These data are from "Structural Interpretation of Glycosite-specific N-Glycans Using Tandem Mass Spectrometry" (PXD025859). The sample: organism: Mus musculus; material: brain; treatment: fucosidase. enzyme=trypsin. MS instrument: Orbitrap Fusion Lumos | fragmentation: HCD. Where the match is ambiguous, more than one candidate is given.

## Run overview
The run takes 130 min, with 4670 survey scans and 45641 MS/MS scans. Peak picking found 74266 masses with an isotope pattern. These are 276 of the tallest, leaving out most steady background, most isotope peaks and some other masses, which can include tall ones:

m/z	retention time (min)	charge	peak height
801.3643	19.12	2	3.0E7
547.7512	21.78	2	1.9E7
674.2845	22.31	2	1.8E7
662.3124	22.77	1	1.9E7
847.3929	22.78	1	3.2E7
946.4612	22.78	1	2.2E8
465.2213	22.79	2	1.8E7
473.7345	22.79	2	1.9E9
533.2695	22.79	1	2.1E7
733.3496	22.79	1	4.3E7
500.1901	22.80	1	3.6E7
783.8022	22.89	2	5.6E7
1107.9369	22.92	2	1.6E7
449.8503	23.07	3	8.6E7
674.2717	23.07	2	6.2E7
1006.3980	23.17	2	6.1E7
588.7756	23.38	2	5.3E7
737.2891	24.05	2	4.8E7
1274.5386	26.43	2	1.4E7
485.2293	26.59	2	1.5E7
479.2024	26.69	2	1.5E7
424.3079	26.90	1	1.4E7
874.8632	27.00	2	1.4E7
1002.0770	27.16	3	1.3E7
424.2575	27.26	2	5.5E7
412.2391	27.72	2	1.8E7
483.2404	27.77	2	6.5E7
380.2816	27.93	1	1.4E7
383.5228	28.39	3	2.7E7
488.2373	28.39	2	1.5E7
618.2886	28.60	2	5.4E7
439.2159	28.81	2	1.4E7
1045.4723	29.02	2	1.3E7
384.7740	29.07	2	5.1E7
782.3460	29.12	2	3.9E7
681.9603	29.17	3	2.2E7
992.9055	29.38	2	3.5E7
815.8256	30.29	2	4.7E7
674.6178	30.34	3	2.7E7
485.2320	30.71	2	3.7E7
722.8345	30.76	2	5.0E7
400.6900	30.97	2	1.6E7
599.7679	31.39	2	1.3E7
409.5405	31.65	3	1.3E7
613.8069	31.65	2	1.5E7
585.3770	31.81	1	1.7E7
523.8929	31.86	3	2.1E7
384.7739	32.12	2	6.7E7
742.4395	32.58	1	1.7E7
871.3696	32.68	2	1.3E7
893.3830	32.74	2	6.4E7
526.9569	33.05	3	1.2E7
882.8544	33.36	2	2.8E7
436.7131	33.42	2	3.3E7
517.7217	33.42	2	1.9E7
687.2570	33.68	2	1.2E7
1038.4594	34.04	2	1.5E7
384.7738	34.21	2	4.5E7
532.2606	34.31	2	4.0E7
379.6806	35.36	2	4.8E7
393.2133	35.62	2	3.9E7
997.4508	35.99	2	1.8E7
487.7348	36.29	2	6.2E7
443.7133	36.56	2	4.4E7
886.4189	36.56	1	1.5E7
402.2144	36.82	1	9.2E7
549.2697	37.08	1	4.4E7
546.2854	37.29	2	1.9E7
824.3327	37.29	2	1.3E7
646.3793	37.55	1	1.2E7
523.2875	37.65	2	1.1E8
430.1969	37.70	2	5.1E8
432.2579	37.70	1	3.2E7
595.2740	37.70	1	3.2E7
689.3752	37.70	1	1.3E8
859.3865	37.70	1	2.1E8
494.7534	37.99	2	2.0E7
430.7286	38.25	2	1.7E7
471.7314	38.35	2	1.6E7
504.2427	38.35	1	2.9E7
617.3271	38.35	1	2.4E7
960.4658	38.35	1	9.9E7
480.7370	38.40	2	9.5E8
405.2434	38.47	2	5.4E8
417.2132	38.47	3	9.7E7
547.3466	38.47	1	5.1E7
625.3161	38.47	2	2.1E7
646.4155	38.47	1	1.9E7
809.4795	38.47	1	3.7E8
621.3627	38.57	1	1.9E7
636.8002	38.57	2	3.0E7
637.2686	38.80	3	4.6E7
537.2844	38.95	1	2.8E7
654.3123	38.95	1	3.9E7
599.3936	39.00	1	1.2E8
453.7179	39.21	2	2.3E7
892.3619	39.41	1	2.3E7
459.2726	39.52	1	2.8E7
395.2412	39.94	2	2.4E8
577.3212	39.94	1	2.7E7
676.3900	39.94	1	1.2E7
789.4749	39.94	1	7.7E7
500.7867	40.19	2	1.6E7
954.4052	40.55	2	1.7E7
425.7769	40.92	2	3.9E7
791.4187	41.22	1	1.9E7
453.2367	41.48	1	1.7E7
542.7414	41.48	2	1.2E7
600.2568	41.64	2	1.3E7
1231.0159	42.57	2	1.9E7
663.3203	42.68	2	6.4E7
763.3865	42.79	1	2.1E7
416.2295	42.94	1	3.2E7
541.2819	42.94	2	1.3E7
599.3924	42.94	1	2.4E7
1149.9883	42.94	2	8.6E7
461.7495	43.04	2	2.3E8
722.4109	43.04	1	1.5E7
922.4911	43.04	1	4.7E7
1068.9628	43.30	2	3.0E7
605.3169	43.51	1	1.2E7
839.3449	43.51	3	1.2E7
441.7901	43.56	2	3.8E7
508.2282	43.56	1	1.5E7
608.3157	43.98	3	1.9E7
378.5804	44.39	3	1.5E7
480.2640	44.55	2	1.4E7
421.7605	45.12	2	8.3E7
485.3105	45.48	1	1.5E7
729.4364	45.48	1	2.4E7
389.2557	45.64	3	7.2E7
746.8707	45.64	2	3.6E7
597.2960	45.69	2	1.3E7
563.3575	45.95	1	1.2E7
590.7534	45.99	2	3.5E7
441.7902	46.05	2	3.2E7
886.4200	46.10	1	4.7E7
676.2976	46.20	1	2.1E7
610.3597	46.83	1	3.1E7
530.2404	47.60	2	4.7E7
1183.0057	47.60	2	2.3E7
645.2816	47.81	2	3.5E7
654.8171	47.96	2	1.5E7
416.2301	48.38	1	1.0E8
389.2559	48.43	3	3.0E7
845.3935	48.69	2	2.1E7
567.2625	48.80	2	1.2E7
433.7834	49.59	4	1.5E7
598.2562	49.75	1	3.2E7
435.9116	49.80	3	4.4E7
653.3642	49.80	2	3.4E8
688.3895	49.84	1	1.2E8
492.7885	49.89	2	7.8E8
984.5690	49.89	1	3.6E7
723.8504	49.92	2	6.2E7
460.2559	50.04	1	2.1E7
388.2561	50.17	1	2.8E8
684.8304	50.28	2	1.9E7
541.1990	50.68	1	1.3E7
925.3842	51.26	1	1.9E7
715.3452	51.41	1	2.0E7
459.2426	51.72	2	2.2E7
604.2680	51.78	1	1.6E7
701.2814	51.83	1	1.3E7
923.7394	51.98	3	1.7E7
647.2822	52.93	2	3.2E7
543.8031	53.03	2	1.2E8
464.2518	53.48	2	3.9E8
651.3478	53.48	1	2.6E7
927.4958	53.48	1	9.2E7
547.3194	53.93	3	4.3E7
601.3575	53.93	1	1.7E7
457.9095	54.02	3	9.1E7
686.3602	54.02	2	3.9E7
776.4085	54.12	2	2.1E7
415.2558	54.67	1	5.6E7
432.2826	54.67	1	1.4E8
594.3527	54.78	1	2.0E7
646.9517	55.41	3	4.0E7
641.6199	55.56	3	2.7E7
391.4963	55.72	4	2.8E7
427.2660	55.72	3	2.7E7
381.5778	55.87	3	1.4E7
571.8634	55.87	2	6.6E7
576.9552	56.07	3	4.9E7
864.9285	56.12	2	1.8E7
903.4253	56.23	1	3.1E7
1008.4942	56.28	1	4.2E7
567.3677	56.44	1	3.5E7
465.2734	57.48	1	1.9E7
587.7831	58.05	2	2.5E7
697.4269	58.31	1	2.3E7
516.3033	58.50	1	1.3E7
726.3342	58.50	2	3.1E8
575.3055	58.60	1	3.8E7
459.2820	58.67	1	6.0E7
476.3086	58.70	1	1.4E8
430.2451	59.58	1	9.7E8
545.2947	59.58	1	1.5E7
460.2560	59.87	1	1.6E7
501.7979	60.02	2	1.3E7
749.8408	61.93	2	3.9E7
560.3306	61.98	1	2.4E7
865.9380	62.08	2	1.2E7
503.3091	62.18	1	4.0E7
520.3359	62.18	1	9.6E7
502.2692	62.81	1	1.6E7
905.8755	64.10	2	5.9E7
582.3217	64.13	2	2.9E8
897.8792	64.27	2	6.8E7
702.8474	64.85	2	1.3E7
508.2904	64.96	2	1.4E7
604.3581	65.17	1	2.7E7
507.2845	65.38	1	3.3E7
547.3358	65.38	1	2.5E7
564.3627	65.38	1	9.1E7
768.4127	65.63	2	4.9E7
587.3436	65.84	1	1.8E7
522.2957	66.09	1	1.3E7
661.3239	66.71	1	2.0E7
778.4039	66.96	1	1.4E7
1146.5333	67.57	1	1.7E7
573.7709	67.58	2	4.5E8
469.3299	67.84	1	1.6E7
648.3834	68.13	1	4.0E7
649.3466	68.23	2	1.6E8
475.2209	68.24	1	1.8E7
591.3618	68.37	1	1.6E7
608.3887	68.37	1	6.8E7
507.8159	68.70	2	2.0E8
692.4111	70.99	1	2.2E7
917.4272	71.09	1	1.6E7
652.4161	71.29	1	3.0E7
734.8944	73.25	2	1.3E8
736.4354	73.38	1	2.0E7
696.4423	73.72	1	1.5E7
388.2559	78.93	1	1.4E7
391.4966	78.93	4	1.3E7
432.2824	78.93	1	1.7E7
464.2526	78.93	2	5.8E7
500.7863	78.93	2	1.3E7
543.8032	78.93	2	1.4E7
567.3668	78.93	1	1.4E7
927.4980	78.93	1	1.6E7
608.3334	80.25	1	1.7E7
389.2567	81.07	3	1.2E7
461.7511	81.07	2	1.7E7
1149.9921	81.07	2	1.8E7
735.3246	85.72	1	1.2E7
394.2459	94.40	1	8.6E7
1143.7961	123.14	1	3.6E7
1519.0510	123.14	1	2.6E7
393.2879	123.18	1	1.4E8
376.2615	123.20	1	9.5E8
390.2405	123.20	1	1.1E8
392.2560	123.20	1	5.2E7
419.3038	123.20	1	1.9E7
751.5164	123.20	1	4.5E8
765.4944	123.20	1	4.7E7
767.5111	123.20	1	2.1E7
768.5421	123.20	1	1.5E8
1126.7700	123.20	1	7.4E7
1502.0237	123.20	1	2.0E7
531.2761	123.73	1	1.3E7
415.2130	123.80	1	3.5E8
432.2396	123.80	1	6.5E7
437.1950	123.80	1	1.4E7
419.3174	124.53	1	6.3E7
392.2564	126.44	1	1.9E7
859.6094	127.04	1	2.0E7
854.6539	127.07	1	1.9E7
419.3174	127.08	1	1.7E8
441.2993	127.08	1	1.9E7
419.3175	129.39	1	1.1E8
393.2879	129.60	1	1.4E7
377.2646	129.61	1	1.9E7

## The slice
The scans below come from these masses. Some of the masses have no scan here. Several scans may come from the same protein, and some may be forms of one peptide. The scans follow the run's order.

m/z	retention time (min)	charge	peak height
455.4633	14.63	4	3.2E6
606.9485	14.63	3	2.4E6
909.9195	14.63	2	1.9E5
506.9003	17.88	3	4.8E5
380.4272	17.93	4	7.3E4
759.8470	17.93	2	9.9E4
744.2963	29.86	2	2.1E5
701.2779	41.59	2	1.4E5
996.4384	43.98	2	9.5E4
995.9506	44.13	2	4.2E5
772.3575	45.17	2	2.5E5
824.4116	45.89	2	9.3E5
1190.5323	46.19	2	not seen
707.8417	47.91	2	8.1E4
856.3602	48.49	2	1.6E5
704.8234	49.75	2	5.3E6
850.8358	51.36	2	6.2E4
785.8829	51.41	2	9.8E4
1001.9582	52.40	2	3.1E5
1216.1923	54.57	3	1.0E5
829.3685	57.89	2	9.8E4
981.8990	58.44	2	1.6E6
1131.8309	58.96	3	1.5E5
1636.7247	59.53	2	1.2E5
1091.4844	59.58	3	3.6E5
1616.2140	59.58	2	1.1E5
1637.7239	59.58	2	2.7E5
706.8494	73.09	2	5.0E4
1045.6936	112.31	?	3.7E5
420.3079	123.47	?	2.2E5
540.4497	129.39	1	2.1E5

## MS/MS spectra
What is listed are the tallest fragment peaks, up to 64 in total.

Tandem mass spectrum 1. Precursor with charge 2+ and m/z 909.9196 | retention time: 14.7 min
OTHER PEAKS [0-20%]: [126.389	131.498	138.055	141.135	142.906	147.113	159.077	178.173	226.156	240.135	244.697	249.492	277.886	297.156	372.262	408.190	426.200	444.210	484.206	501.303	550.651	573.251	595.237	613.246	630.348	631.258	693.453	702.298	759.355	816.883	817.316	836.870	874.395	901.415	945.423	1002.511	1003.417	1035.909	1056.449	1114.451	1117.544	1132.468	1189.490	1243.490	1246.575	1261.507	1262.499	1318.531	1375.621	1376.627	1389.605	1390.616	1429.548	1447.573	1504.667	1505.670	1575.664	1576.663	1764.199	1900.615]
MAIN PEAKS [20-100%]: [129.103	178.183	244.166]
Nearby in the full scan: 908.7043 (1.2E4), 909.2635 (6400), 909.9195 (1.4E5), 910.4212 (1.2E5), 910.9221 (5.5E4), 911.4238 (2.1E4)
Match: GEKEEEDKEDEEKPK
How sure: 99%
Lower-ranked matches: none found
From: Heat shock protein HSP 90-beta (Hsp90ab1, P11499)
Explained peaks: 147.113 -> y1 | 244.166 -> y2 | 372.262 -> y3 | 501.303 -> y4 | 630.348 -> y5 | 1002.511 -> y8 | 1117.544 -> y9 | 1246.575 -> y10 | 1375.621 -> y11 | 1504.667 -> y12 | 816.883 -> y13++ | 444.210 -> b4 | 573.251 -> b5 | 702.298 -> b6 | 817.316 -> b7 | 945.423 -> b8 | 1189.490 -> b10 | 1318.531 -> b11 | 1447.573 -> b12 | 1575.664 -> b13 | 836.870 -> b14++ | 129.103 -> y1-H2O | 226.156 -> y2-H2O | 297.156 -> b3-H2O | 426.200 -> b4-H2O | 1056.449 -> b9-H2O | 1429.548 -> b12-H2O | 159.077 -> a2 | 901.415 -> p-NH3++ | 1376.627 -> y11 isotope | 1505.670 -> y12 isotope | 1576.663 -> b13 isotope

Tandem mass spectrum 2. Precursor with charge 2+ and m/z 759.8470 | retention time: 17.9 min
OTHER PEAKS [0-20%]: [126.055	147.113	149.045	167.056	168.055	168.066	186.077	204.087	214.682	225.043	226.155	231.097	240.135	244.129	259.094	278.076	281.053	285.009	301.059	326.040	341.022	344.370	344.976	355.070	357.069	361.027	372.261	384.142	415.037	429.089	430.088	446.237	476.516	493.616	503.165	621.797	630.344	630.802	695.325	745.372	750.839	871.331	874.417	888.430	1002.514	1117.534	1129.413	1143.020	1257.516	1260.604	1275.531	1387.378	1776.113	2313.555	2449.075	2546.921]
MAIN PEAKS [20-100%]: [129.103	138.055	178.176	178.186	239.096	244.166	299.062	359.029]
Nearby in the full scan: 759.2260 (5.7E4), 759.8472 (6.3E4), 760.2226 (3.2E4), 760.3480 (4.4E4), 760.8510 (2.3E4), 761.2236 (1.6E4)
Against scan 1, the neutral mass is about 300.15 Da lighter. Recurring here: that scan's y1, y2, y3, y5, y8 and y9. Shifted by that mass: that scan's b13 to 1275.531 (b10 here).
Match: EEE[Methyl]DKEDEEKPK
How sure: 90%
Lower-ranked matches: none found
From: Heat shock protein HSP 90-beta (Hsp90ab1, P11499)
Explained peaks: 147.113 -> y1 | 244.166 -> y2 | 372.261 -> y3 | 630.344 -> y5 | 745.372 -> y6 | 874.417 -> y7 | 1002.514 -> y8 | 1117.534 -> y9 | 1260.604 -> y10 | 630.802 -> y10++ | 695.325 -> y11++ | 259.094 -> b2 | 1275.531 -> b10 | 129.103 -> y1-H2O | 226.155 -> y2-H2O | 621.797 -> y10-H2O++ | 384.142 -> b3-H2O | 871.331 -> b7-H2O | 1129.413 -> b9-H2O | 1257.516 -> b10-H2O | 231.097 -> a2 | 750.839 -> p-H2O++ | 503.165 -> EDEE internal

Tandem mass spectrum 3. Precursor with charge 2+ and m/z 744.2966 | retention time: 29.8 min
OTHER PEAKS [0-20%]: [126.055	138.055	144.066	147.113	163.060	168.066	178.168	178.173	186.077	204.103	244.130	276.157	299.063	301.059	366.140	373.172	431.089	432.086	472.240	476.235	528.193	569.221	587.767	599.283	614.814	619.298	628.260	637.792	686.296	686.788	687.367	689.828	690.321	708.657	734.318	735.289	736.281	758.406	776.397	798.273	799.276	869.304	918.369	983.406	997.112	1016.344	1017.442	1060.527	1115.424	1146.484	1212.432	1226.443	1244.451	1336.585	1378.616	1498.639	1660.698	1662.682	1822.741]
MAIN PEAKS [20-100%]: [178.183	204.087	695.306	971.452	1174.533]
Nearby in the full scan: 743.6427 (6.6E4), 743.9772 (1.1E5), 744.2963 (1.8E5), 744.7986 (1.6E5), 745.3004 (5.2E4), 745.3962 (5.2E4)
Match: KDEVEVS[Phospho]DDDEK
How sure: 55%
Lower-ranked matches: none found
From: Myosin light chain kinase, smooth muscle (Mylk, Q6PDN3), if the peptide is right
Explained peaks: 147.113 -> y1 | 276.157 -> y2 | 1016.344 -> y8 | 1115.424 -> y9 | 1244.451 -> y10 | 244.130 -> b2 | 373.172 -> b3 | 472.240 -> b4 | 1212.432 -> b10 | 918.369 -> y8-H3PO4 | 1017.442 -> y9-H3PO4 | 1146.484 -> y10-H3PO4 | 1226.443 -> y10-H2O | 695.306 -> p-H3PO4++ | 735.289 -> p-H2O++

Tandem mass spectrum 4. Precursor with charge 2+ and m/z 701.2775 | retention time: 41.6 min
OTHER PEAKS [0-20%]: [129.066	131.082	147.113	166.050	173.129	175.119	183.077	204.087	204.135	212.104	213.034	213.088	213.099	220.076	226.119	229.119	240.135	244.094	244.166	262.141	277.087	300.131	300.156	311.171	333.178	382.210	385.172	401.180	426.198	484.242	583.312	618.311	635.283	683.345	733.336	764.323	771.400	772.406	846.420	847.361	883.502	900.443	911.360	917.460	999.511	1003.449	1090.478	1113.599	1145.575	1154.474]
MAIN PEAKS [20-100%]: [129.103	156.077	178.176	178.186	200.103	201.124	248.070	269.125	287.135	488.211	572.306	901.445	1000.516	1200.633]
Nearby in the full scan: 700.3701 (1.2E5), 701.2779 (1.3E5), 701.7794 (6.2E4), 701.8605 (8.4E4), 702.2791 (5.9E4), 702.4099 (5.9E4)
Match: SC[Carbamidomethyl]SGVM[Oxidation]EFSTSGH
How sure: 99%
Lower-ranked matches: none found
From: Non-selective voltage-gated ion channel VDAC3 (Vdac3, Q5EBQ0)
Explained peaks: 156.077 -> y1 | 213.099 -> y2 | 300.131 -> y3 | 401.180 -> y4 | 488.211 -> y5 | 635.283 -> y6 | 764.323 -> y7 | 911.360 -> y8 | 1154.474 -> y11 | 248.070 -> b2 | 847.361 -> y8-CH4SO | 1003.449 -> y10-CH4SO | 1090.478 -> y11-CH4SO | 220.076 -> a2

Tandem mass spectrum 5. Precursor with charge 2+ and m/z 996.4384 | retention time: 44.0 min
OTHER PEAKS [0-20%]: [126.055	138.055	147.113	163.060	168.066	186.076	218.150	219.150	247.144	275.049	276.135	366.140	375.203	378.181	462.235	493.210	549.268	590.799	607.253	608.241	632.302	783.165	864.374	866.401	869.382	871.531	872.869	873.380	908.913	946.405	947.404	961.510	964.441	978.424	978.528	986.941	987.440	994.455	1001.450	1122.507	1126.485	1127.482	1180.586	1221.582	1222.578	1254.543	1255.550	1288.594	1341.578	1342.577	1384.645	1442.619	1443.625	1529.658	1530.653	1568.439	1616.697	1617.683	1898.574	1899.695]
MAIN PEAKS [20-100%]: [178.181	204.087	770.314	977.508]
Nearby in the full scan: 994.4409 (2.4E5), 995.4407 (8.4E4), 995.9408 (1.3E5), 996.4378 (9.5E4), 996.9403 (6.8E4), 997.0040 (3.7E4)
Match: VFQSSTSQEQVYNDC[Carbamidomethyl]AK via the M+1 peak
How sure: 90%
Lower-ranked matches: none found
From: Kinesin-1 heavy chain (Kif5b, Q61768)
Explained peaks: 147.113 -> y1 | 218.150 -> y2 | 378.181 -> y3 | 493.210 -> y4 | 607.253 -> y5 | 770.314 -> y6 | 869.382 -> y7 | 1126.485 -> y9 | 1254.543 -> y10 | 1341.578 -> y11 | 1442.619 -> y12 | 1529.658 -> y13 | 1616.697 -> y14 | 872.869 -> y15++ | 946.405 -> y16++ | 247.144 -> b2 | 375.203 -> b3 | 462.235 -> b4 | 549.268 -> b5 | 994.455 -> b9 | 1122.507 -> b10 | 1221.582 -> b11 | 1384.645 -> b12 | 632.302 -> b6-H2O | 219.150 -> a2 | 986.941 -> p-H2O++ | 987.440 -> p-NH3++ | 1127.482 -> y9 isotope | 1222.578 -> b11 isotope | 1255.550 -> y10 isotope | 1342.577 -> y11 isotope | 1443.625 -> y12 isotope | 1530.653 -> y13 isotope

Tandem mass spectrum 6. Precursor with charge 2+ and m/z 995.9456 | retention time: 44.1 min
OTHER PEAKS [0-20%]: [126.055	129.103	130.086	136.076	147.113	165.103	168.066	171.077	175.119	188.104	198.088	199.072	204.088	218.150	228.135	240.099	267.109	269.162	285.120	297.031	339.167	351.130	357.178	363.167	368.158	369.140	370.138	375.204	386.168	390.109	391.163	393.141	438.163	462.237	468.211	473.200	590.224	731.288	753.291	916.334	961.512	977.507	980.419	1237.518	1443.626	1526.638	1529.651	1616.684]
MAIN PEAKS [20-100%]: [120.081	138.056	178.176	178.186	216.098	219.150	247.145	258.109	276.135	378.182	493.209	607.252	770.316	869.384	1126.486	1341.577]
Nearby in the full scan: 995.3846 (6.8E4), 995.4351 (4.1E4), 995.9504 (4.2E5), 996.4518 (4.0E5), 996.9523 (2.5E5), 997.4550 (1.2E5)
Match: VFQSSTSQEQVYNDC[Carbamidomethyl]AK
How sure: 99%
Lower-ranked matches: none found
From: Kinesin-1 heavy chain (Kif5b, Q61768)
Explained peaks: 147.113 -> y1 | 218.150 -> y2 | 378.182 -> y3 | 493.209 -> y4 | 607.252 -> y5 | 770.316 -> y6 | 869.384 -> y7 | 1126.486 -> y9 | 1341.577 -> y11 | 1529.651 -> y13 | 1616.684 -> y14 | 247.145 -> b2 | 375.204 -> b3 | 462.237 -> b4 | 129.103 -> y1-H2O | 130.086 -> y1-NH3 | 590.224 -> y5-NH3 | 753.291 -> y6-NH3 | 980.419 -> y8-NH3 | 1237.518 -> y10-NH3 | 219.150 -> a2 | 188.104 -> QS-CO internal | 198.088 -> QS-H2O internal | 216.098 -> QS internal | 228.135 -> QV internal | 240.099 -> QE-H2O internal | 258.109 -> QE internal | 276.135 -> FQ internal | 339.167 -> EQV-H2O internal | 357.178 -> EQV internal | 363.167 -> FQS internal | 368.158 -> QEQ-H2O internal | 386.168 -> QEQ internal | 390.109 -> NDC[Carbamidomethyl] internal | 393.141 -> YND internal | 473.200 -> SQEQ internal | 120.081 -> F immonium | 136.076 -> Y immonium

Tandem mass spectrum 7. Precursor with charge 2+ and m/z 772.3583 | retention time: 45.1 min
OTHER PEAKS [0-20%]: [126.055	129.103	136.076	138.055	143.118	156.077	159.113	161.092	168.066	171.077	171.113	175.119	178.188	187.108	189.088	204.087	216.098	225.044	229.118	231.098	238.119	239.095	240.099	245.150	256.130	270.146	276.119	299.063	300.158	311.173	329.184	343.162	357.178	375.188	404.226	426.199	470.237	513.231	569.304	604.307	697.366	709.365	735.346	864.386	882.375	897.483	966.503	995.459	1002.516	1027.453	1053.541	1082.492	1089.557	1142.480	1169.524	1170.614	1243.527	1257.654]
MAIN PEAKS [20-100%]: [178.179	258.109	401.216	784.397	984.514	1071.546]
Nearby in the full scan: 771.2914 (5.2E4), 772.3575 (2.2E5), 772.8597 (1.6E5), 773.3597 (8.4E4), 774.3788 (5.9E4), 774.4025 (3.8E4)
Match: TSSVSSISQVS[Phospho]PER
How sure: 99%
Lower-ranked matches: none found
From: Phosphatidylinositol 4-kinase alpha (Pi4ka, E9Q3L2)
Explained peaks: 175.119 -> y1 | 401.216 -> y3 | 882.375 -> y7 | 995.459 -> y8 | 1082.492 -> y9 | 1169.524 -> y10 | 189.088 -> b2 | 276.119 -> b3 | 375.188 -> b4 | 470.237 -> y4-H3PO4 | 569.304 -> y5-H3PO4 | 697.366 -> y6-H3PO4 | 784.397 -> y7-H3PO4 | 897.483 -> y8-H3PO4 | 984.514 -> y9-H3PO4 | 1071.546 -> y10-H3PO4 | 1170.614 -> y11-H3PO4 | 1257.654 -> y12-H3PO4 | 171.077 -> b2-H2O | 258.109 -> b3-H2O | 357.178 -> b4-H2O | 161.092 -> a2 | 159.113 -> SV-CO internal | 187.108 -> SV internal | 216.098 -> SQ internal | 311.173 -> ISQ-H2O internal | 329.184 -> ISQ internal

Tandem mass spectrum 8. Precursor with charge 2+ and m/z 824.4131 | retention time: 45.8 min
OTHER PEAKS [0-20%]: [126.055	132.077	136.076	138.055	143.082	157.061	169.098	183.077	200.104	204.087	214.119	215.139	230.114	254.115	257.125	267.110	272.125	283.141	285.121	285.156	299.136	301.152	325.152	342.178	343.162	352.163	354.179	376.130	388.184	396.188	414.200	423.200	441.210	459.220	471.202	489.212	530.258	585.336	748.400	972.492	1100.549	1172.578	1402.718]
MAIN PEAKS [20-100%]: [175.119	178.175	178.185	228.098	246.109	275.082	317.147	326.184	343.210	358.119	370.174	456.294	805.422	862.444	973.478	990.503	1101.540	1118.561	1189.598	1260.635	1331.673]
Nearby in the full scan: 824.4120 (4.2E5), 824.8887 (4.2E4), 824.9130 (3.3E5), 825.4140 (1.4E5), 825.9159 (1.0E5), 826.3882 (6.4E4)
Match: SSAAAAAQQGGYEIPAR
How sure: 99%
Lower-ranked matches: none found
From: Kinesin light chain 1 (KLC1, Q07866, Homo sapiens)
Explained peaks: 175.119 -> y1 | 343.210 -> y3 | 456.294 -> y4 | 585.336 -> y5 | 748.400 -> y6 | 805.422 -> y7 | 862.444 -> y8 | 990.503 -> y9 | 1118.561 -> y10 | 1189.598 -> y11 | 1260.635 -> y12 | 1331.673 -> y13 | 1402.718 -> y14 | 246.109 -> b3 | 317.147 -> b4 | 388.184 -> b5 | 459.220 -> b6 | 530.258 -> b7 | 326.184 -> y3-NH3 | 972.492 -> y9-H2O | 973.478 -> y9-NH3 | 1100.549 -> y10-H2O | 1101.540 -> y10-NH3 | 1172.578 -> y11-NH3 | 157.061 -> b2-H2O | 228.098 -> b3-H2O | 299.136 -> b4-H2O | 370.174 -> b5-H2O | 441.210 -> b6-H2O | 143.082 -> AA internal | 169.098 -> PA internal | 200.104 -> AQ internal | 214.119 -> AAA internal | 230.114 -> SAA internal | 257.125 -> QQ internal | 285.156 -> AAAA internal | 301.152 -> SAAA internal | 342.178 -> AAAQ internal | 136.076 -> Y immonium

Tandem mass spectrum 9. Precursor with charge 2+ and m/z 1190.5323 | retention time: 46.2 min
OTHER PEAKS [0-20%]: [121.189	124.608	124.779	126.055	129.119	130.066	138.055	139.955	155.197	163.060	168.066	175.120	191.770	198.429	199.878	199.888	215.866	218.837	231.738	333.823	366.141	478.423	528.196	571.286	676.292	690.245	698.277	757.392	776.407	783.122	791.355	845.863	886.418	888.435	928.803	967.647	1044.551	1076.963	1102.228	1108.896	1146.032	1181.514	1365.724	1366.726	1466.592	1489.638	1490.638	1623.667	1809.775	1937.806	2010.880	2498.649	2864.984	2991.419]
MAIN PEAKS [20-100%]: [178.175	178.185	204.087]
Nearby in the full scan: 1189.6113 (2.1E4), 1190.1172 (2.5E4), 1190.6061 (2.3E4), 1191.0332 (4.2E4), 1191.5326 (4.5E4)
Match: LNQSGASVGTDEESDVTQEEER
How sure: 90%
Lower-ranked matches: none found
From: E3 SUMO-protein ligase RanBP2 (Ranbp2, Q9ERU9)
Explained peaks: 175.120 -> y1 | 791.355 -> y6 | 1623.667 -> y14 | 1809.775 -> y16 | 1076.963 -> y20++ | 571.286 -> b6 | 757.392 -> b8 | 1490.638 -> b15 | 1181.514 -> p-H2O++

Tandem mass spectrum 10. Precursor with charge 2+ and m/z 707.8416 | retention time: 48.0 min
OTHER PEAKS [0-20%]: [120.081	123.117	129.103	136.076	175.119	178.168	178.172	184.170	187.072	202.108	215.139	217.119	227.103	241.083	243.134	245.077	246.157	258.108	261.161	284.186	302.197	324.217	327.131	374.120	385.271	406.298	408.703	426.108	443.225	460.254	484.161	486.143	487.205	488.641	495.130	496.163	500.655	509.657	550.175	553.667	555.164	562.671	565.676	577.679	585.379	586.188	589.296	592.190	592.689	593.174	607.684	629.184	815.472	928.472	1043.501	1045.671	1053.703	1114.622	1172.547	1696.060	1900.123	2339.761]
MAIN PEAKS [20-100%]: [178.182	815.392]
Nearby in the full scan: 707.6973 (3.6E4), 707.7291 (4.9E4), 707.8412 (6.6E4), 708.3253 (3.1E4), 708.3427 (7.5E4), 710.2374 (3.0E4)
Match: LEEDLPQ[Deamidated]EPTSR
How sure: 98%
Lower-ranked matches: none found
From: Alpha-adducin (Add1, Q9QYC0)
Explained peaks: 175.119 -> y1 | 460.254 -> y4 | 589.296 -> y5 | 815.392 -> y7 | 928.472 -> y8 | 1043.501 -> y9 | 1172.547 -> y10 | 243.134 -> b2 | 487.205 -> b4 | 443.225 -> y4-NH3 | 215.139 -> a2 | 374.120 -> EED internal

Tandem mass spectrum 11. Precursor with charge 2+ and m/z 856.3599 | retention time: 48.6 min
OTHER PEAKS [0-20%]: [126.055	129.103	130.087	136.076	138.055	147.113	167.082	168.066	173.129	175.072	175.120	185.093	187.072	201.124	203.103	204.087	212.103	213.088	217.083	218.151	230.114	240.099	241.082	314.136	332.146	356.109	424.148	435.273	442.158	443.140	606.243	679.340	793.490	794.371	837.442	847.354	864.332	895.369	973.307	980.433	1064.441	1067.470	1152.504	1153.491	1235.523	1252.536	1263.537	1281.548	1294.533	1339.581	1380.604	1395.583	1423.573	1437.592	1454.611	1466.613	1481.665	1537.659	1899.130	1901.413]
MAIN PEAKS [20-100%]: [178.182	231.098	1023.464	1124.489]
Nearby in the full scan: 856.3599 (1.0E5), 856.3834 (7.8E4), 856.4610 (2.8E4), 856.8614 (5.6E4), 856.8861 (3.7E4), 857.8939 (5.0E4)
Match: QEDSQGSGEDEDFIR
How sure: 99%
Lower-ranked matches: none found
From: Protein piccolo (Pclo, Q9QYX7)
Explained peaks: 175.120 -> y1 | 435.273 -> y3 | 679.340 -> y5 | 794.371 -> y6 | 980.433 -> y8 | 1067.470 -> y9 | 1124.489 -> y10 | 1339.581 -> y12 | 1454.611 -> y13 | 1235.523 -> y11-NH3 | 1437.592 -> y13-NH3 | 240.099 -> b2-H2O | 241.082 -> b2-NH3 | 356.109 -> b3-NH3 | 442.158 -> b4-H2O | 443.140 -> b4-NH3 | 230.114 -> a2 | 847.354 -> p-H2O++

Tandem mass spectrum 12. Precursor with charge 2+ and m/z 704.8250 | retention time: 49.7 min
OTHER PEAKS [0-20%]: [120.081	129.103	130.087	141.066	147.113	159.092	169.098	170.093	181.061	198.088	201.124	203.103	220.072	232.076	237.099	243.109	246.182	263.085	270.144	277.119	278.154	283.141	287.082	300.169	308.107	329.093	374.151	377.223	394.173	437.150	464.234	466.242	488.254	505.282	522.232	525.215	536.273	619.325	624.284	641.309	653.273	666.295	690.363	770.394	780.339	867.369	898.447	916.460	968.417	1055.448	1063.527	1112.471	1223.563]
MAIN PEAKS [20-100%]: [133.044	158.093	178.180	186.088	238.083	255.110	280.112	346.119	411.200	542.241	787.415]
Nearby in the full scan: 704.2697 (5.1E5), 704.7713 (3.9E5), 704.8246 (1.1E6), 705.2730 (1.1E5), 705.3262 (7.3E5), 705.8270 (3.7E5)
Match: NAC[Carbamidomethyl]FEPANQMVK
How sure: 99%
Lower-ranked matches: none found
From: Tubulin alpha-1A chain (Tuba1a, P68369) (or a close relative)
Explained peaks: 147.113 -> y1 | 246.182 -> y2 | 377.223 -> y3 | 505.282 -> y4 | 619.325 -> y5 | 690.363 -> y6 | 787.415 -> y7 | 916.460 -> y8 | 1063.527 -> y9 | 1223.563 -> y10 | 186.088 -> b2 | 346.119 -> b3 | 129.103 -> y1-H2O | 130.087 -> y1-NH3 | 488.254 -> y4-NH3 | 770.394 -> y7-NH3 | 898.447 -> y8-H2O | 329.093 -> b3-NH3 | 158.093 -> a2 | 169.098 -> PA internal | 232.076 -> AC[Carbamidomethyl] internal | 243.109 -> NQ internal | 277.119 -> FE internal | 280.112 -> C[Carbamidomethyl]F-CO internal | 283.141 -> PAN internal | 308.107 -> C[Carbamidomethyl]F internal | 374.151 -> NQM internal | 411.200 -> PANQ internal | 437.150 -> C[Carbamidomethyl]FE internal | 542.241 -> PANQM internal | 641.309 -> PANQMV internal | 120.081 -> F immonium | 133.044 -> C(cam) immonium

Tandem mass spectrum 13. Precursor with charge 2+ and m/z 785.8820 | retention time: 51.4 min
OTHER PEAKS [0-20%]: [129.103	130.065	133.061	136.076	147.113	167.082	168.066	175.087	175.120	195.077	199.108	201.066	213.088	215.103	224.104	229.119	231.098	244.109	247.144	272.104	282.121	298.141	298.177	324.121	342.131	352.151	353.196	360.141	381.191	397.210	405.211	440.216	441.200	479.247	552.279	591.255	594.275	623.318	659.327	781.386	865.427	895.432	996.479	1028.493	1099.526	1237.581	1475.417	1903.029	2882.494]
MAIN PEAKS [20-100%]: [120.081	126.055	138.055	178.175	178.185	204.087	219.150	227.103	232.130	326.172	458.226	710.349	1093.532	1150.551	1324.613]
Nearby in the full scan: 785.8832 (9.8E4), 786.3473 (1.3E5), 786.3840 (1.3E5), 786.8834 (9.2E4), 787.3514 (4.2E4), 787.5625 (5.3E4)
Match: FVSSGPTNASAFTER
How sure: 99%
Lower-ranked matches: none found
From: Isoform 2 of Microtubule-associated protein 4 (Map4, P27546-2) (or a close relative)
Explained peaks: 175.120 -> y1 | 405.211 -> y3 | 552.279 -> y4 | 623.318 -> y5 | 710.349 -> y6 | 781.386 -> y7 | 895.432 -> y8 | 996.479 -> y9 | 1093.532 -> y10 | 1150.551 -> y11 | 1237.581 -> y12 | 1324.613 -> y13 | 247.144 -> b2 | 219.150 -> a2 | 120.081 -> F immonium

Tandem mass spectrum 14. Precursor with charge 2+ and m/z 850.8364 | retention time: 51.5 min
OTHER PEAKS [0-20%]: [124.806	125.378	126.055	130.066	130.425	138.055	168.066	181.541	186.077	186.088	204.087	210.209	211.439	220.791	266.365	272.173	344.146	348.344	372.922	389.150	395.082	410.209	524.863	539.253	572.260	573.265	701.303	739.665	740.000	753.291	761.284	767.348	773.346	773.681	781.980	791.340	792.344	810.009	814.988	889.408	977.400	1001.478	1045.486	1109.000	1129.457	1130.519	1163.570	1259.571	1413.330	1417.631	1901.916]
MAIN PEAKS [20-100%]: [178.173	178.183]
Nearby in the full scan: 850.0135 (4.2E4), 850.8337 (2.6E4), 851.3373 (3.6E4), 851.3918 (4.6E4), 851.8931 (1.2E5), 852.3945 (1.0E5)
Match: GQYDEMGESMADDPR
How sure: 90%
Lower-ranked matches: none found
From: Protein piccolo (Pclo, Q9QYX7)
Explained peaks: 272.173 -> y2 | 573.265 -> y5 | 791.340 -> y7 | 977.400 -> y9 | 186.088 -> b2

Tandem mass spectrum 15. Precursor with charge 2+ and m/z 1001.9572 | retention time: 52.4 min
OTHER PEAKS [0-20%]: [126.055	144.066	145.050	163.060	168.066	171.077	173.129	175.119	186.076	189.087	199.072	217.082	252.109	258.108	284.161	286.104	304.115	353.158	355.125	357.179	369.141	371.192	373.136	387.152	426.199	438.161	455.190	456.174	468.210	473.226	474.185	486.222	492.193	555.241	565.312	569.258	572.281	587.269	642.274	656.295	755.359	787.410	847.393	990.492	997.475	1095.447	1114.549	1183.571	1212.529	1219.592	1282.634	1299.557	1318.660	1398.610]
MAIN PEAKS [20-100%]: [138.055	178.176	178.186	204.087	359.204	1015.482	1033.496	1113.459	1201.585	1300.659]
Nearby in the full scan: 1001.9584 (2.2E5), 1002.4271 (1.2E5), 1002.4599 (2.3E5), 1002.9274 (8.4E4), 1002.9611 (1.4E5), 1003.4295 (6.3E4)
Match: TSSESIVSVPASSTSGS[Phospho]PSR
How sure: 75%
Lower-ranked matches: TSSESIVSVPASSTS[Phospho]GSPSR, probability 15%
From: Actin-binding LIM protein 2 (Ablim2, Q8BL65)
Explained peaks for the leading candidate: 175.119 -> y1 | 359.204 -> y3 | 1113.459 -> y11 | 1212.529 -> y12 | 1299.557 -> y13 | 189.087 -> b2 | 492.193 -> b5 | 572.281 -> y6-H3PO4 | 847.393 -> y9-H3PO4 | 1015.482 -> y11-H3PO4 | 1095.447 -> y11-H2O | 1114.549 -> y12-H3PO4 | 1201.585 -> y13-H3PO4 | 1300.659 -> y14-H3PO4 | 171.077 -> b2-H2O | 258.108 -> b3-H2O | 387.152 -> b4-H2O | 474.185 -> b5-H2O | 587.269 -> b6-H2O | 199.072 -> SE-H2O internal | 217.082 -> SE internal | 284.161 -> SVP internal | 286.104 -> SSE-H2O internal | 304.115 -> SSE internal

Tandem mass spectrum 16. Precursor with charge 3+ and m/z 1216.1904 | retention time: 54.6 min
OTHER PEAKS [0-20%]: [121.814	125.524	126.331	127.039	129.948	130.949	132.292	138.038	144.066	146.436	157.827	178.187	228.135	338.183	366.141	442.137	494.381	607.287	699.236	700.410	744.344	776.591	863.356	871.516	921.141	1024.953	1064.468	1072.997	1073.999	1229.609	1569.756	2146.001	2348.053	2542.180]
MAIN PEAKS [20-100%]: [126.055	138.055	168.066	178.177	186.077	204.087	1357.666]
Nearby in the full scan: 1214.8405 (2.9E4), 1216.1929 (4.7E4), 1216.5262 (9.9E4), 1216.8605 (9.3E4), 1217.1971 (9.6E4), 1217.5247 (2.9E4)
Match: N[Glycan:HexNAc5Hex3]LTSC[Carbamidomethyl]PDGAPFIQHGPDYR
How sure: 90%
Lower-ranked matches: none found
From: Sodium/potassium-transporting ATPase subunit beta-3 (Atp1b3, P97370)
Explained peaks: 338.183 -> y2 | 607.287 -> y5 | 744.344 -> y6 | 1229.609 -> y10 | 1357.666 -> y12 | 1569.756 -> y14 | 228.135 -> b2 | 138.055 -> HexNAc fragment oxonium | 144.066 -> HexNAc fragment oxonium | 168.066 -> HexNAc-2H2O oxonium | 186.077 -> HexNAc-H2O oxonium | 204.087 -> HexNAc oxonium | 366.141 -> HexHexNAc oxonium | 1072.997 -> Y0++ | 2348.053 -> Y1

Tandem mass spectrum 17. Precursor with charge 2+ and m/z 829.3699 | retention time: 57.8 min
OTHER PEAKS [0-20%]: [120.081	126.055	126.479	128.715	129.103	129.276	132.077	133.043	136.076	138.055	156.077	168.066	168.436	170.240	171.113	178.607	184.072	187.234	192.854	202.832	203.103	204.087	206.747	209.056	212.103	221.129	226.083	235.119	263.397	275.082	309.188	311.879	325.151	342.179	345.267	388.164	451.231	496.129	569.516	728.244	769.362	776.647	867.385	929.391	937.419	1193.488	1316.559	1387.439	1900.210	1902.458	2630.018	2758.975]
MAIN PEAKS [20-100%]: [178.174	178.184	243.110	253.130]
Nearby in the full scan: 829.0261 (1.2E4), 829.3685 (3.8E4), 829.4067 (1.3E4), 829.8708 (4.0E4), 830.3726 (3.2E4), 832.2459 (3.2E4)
Match: NQVC[Carbamidomethyl]NLC[Carbamidomethyl]GFNPTPH
How sure: 99%
Lower-ranked matches: none found
From: Protein piccolo (Pclo, Q9QYX7)
Explained peaks: 156.077 -> y1 | 253.130 -> y2 | 451.231 -> y4 | 769.362 -> y7 | 929.391 -> y8 | 1316.559 -> y11 | 243.110 -> b2 | 342.179 -> b3 | 235.119 -> y2-H2O | 226.083 -> b2-NH3 | 325.151 -> b3-NH3 | 388.164 -> QVC[Carbamidomethyl] internal | 120.081 -> F immonium | 133.043 -> C(cam) immonium

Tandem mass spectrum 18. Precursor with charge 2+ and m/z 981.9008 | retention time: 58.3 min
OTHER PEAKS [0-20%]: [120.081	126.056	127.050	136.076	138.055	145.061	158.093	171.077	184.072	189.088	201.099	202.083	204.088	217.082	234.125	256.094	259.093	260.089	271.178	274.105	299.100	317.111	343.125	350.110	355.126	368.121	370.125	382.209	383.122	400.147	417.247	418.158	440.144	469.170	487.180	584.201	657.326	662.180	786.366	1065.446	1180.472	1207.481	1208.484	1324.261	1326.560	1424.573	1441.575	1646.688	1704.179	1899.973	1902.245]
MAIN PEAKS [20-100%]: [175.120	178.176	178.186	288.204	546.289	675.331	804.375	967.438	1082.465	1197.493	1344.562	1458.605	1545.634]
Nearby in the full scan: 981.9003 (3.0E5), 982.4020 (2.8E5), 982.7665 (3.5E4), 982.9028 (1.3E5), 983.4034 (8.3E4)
Match: GSGDTSNFDDYEEEEIR
How sure: 99%
Lower-ranked matches: none found
From: cAMP-dependent protein kinase catalytic subunit beta (Prkacb, P68181)
Explained peaks: 175.120 -> y1 | 288.204 -> y2 | 417.247 -> y3 | 546.289 -> y4 | 675.331 -> y5 | 804.375 -> y6 | 967.438 -> y7 | 1082.465 -> y8 | 1197.493 -> y9 | 1344.562 -> y10 | 1458.605 -> y11 | 1545.634 -> y12 | 1646.688 -> y13 | 145.061 -> b2 | 202.083 -> b3 | 317.111 -> b4 | 418.158 -> b5 | 158.093 -> y1-NH3 | 271.178 -> y2-NH3 | 657.326 -> y5-H2O | 786.366 -> y6-H2O | 1065.446 -> y8-NH3 | 1180.472 -> y9-NH3 | 1326.560 -> y10-H2O | 1441.575 -> y11-NH3 | 127.050 -> b2-H2O | 184.072 -> b3-H2O | 299.100 -> b4-H2O | 400.147 -> b5-H2O | 487.180 -> b6-H2O | 171.077 -> TS-H2O internal | 189.088 -> TS internal | 217.082 -> DT internal | 256.094 -> GDT-H2O internal | 259.093 -> EE internal | 260.089 -> SGD internal | 274.105 -> GDT internal | 120.081 -> F immonium | 136.076 -> Y immonium

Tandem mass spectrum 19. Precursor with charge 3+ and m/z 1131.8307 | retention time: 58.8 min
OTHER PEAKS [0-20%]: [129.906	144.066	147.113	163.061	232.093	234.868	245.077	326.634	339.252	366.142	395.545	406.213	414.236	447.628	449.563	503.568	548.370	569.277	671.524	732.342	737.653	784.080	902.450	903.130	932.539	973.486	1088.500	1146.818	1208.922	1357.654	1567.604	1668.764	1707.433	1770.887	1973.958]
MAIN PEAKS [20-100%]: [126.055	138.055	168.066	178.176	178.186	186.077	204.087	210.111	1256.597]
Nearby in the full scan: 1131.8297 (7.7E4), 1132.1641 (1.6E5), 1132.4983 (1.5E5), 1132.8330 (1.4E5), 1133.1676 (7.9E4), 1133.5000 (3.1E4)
Match: ISN[Glycan:HexNAc4Hex5]VTPADAGIYYC[Carbamidomethyl]VK
How sure: 90%
Lower-ranked matches: none found
From: Tyrosine-protein phosphatase non-receptor type substrate 1 (Sirpa, P97797)
Explained peaks: 147.113 -> y1 | 406.213 -> y3 | 569.277 -> y4 | 732.342 -> y5 | 902.450 -> y7 | 973.486 -> y8 | 1088.500 -> y9 | 1256.597 -> y11 | 1357.654 -> y12 | 414.236 -> b4 | 138.055 -> HexNAc fragment oxonium | 144.066 -> HexNAc fragment oxonium | 168.066 -> HexNAc-2H2O oxonium | 186.077 -> HexNAc-H2O oxonium | 204.087 -> HexNAc oxonium | 366.142 -> HexHexNAc oxonium | 1770.887 -> Y0 | 1973.958 -> Y1

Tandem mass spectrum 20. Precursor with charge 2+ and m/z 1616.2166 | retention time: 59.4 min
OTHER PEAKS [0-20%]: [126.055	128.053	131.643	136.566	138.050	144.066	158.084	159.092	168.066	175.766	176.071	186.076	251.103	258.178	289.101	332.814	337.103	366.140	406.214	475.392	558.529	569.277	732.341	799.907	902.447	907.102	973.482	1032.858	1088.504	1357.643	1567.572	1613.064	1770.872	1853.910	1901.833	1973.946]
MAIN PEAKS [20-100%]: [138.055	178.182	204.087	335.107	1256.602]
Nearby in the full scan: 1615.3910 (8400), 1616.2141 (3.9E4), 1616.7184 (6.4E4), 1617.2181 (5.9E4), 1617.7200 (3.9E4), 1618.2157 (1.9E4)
Match: ISNVTPADAGIYYC[Carbamidomethyl]VK, glycosylated (about 1461 Da of glycan, composition uncertain)
How sure: 90%
Lower-ranked matches: none found
From: Tyrosine-protein phosphatase non-receptor type substrate 1 (Sirpa, P97797)
Explained peaks: 406.214 -> y3 | 569.277 -> y4 | 732.341 -> y5 | 902.447 -> y7 | 973.482 -> y8 | 1088.504 -> y9 | 1256.602 -> y11 | 1357.643 -> y12 | 138.055 -> HexNAc fragment oxonium | 144.066 -> HexNAc fragment oxonium | 168.066 -> HexNAc-2H2O oxonium | 186.076 -> HexNAc-H2O oxonium | 204.087 -> HexNAc oxonium | 366.140 -> HexHexNAc oxonium | 1770.872 -> Y0 | 1973.946 -> Y1

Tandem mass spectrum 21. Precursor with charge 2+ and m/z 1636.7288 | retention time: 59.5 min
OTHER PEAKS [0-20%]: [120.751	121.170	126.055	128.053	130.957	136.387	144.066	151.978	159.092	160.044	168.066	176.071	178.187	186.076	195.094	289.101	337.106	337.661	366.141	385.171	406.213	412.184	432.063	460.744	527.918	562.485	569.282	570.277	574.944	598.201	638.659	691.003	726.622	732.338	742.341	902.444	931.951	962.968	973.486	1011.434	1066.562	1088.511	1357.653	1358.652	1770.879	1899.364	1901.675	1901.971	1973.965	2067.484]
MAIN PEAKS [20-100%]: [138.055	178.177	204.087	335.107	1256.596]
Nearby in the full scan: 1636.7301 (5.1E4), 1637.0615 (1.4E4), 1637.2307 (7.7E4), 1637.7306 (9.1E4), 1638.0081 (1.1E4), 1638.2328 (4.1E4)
Match: ISN[Glycan:HexNAc5Hex3]VTPADAGIYYC[Carbamidomethyl]VK
How sure: 90%
Lower-ranked matches: none found
From: Tyrosine-protein phosphatase non-receptor type substrate 1 (Sirpa, P97797)
Explained peaks: 406.213 -> y3 | 569.282 -> y4 | 732.338 -> y5 | 902.444 -> y7 | 973.486 -> y8 | 1088.511 -> y9 | 1256.596 -> y11 | 1357.653 -> y12 | 138.055 -> HexNAc fragment oxonium | 144.066 -> HexNAc fragment oxonium | 168.066 -> HexNAc-2H2O oxonium | 186.076 -> HexNAc-H2O oxonium | 204.087 -> HexNAc oxonium | 366.141 -> HexHexNAc oxonium | 1770.879 -> Y0 | 1973.965 -> Y1 | 385.171 -> TPAD internal | 412.184 -> PADAG internal | 1358.652 -> y12 isotope

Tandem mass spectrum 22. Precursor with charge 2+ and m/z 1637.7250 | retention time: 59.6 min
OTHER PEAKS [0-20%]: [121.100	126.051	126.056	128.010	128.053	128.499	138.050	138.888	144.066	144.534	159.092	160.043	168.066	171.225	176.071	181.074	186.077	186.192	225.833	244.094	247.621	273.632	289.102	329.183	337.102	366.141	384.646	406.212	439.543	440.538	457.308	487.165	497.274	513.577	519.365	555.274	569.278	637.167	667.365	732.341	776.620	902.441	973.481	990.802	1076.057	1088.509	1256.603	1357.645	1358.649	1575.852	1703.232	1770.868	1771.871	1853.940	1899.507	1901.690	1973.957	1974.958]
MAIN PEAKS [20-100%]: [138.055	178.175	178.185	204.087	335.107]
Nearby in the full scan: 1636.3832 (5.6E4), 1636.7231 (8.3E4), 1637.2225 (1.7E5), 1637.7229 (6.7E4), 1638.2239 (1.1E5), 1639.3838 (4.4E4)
Match: ISN[Glycan:HexNAc5Hex3]VTPADAGIYYC[Carbamidomethyl]VK via the M+2 peak
How sure: 90%
Lower-ranked matches: none found
From: Tyrosine-protein phosphatase non-receptor type substrate 1 (Sirpa, P97797)
Explained peaks: 406.212 -> y3 | 569.278 -> y4 | 732.341 -> y5 | 902.441 -> y7 | 973.481 -> y8 | 1088.509 -> y9 | 1256.603 -> y11 | 1357.645 -> y12 | 497.274 -> b5-H2O | 138.055 -> HexNAc fragment oxonium | 144.066 -> HexNAc fragment oxonium | 168.066 -> HexNAc-2H2O oxonium | 186.077 -> HexNAc-H2O oxonium | 204.087 -> HexNAc oxonium | 366.141 -> HexHexNAc oxonium | 1770.868 -> Y0 | 1973.957 -> Y1 | 244.094 -> DAG internal | 487.165 -> YYC[Carbamidomethyl] internal | 1358.649 -> y12 isotope | 1771.871 -> Y0 isotope | 1974.958 -> Y1 isotope

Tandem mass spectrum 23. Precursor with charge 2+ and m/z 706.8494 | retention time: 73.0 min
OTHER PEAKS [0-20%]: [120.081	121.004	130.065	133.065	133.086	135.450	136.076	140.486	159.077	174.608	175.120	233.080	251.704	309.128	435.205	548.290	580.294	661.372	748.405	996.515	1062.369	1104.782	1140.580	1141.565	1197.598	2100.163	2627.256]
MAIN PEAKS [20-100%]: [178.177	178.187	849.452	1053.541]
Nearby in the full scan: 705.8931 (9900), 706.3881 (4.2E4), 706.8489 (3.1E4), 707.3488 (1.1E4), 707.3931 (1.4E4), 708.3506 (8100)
Match: GGTGSGFTSLLMER
How sure: 99%
Lower-ranked matches: none found
From: Tubulin alpha-1A chain (Tuba1a, P68369) (or a close relative)
Explained peaks: 175.120 -> y1 | 435.205 -> y3 | 548.290 -> y4 | 661.372 -> y5 | 748.405 -> y6 | 849.452 -> y7 | 996.515 -> y8 | 1053.541 -> y9 | 1140.580 -> y10 | 1197.598 -> y11 | 120.081 -> F immonium

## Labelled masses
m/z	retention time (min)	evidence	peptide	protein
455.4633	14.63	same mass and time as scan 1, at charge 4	GEKEEEDKEDEEKPK	Hsp90ab1
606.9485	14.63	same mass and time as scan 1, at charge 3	GEKEEEDKEDEEKPK	Hsp90ab1
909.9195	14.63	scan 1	GEKEEEDKEDEEKPK	Hsp90ab1
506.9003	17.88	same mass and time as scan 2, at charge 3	EEE[Methyl]DKEDEEKPK	Hsp90ab1
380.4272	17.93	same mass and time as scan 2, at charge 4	EEE[Methyl]DKEDEEKPK	Hsp90ab1
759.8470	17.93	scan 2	EEE[Methyl]DKEDEEKPK	Hsp90ab1
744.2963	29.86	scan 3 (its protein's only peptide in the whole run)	KDEVEVS[Phospho]DDDEK (uncertain)	Mylk, if the peptide is right (rests on one peptide)
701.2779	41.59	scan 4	SC[Carbamidomethyl]SGVM[Oxidation]EFSTSGH	Vdac3
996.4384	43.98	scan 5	VFQSSTSQEQVYNDC[Carbamidomethyl]AK via the M+1 peak	Kif5b
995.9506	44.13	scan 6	VFQSSTSQEQVYNDC[Carbamidomethyl]AK	Kif5b
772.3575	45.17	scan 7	TSSVSSISQVS[Phospho]PER	Pi4ka
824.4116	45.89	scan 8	SSAAAAAQQGGYEIPAR	KLC1
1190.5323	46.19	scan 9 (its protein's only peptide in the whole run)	LNQSGASVGTDEESDVTQEEER	Ranbp2 (rests on one peptide)
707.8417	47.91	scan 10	LEEDLPQ[Deamidated]EPTSR	Add1
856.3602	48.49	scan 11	QEDSQGSGEDEDFIR	Pclo
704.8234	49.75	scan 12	NAC[Carbamidomethyl]FEPANQMVK	Tuba1a (or a close relative)
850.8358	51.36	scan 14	GQYDEMGESMADDPR	Pclo
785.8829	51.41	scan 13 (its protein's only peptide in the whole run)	FVSSGPTNASAFTER	Map4 (or a close relative) (rests on one peptide)
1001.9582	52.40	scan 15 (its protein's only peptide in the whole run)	TSSESIVSVPASSTSGS[Phospho]PSR (site uncertain)	Ablim2 (rests on one peptide)
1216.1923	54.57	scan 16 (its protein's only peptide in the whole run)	N[Glycan:HexNAc5Hex3]LTSC[Carbamidomethyl]PDGAPFIQHGPDYR	Atp1b3 (rests on one peptide)
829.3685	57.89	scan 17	NQVC[Carbamidomethyl]NLC[Carbamidomethyl]GFNPTPH	Pclo
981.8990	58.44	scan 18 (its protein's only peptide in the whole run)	GSGDTSNFDDYEEEEIR	Prkacb (rests on one peptide)
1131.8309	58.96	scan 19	ISN[Glycan:HexNAc4Hex5]VTPADAGIYYC[Carbamidomethyl]VK	Sirpa
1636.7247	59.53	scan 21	ISN[Glycan:HexNAc5Hex3]VTPADAGIYYC[Carbamidomethyl]VK	Sirpa
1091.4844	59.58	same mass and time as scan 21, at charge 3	ISN[Glycan:HexNAc5Hex3]VTPADAGIYYC[Carbamidomethyl]VK	Sirpa
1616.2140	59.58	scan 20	ISNVTPADAGIYYC[Carbamidomethyl]VK, glycosylated (about 1461 Da of glycan, composition uncertain)	Sirpa
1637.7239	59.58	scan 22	ISN[Glycan:HexNAc5Hex3]VTPADAGIYYC[Carbamidomethyl]VK via the M+2 peak	Sirpa
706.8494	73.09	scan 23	GGTGSGFTSLLMER	Tuba1a (or a close relative)
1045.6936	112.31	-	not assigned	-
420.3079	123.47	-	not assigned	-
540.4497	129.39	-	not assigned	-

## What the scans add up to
- Scans 1 and 2: 2 peptides of Heat shock protein HSP 90-beta (Hsp90ab1, P11499). These scans cover residues 235-249 of its 724 residues.
- Scans 11, 14 and 17: 3 peptides of Protein piccolo (Pclo, Q9QYX7). These scans cover residues 1022-1035, 1478-1492 and 3350-3364 of its 5068 residues.
- Scans 12 and 23: 2 peptides of Tubulin alpha-1A chain (Tuba1a, P68369). These scans cover residues 143-156 and 293-304 of its 451 residues. Each could also come from a close relative.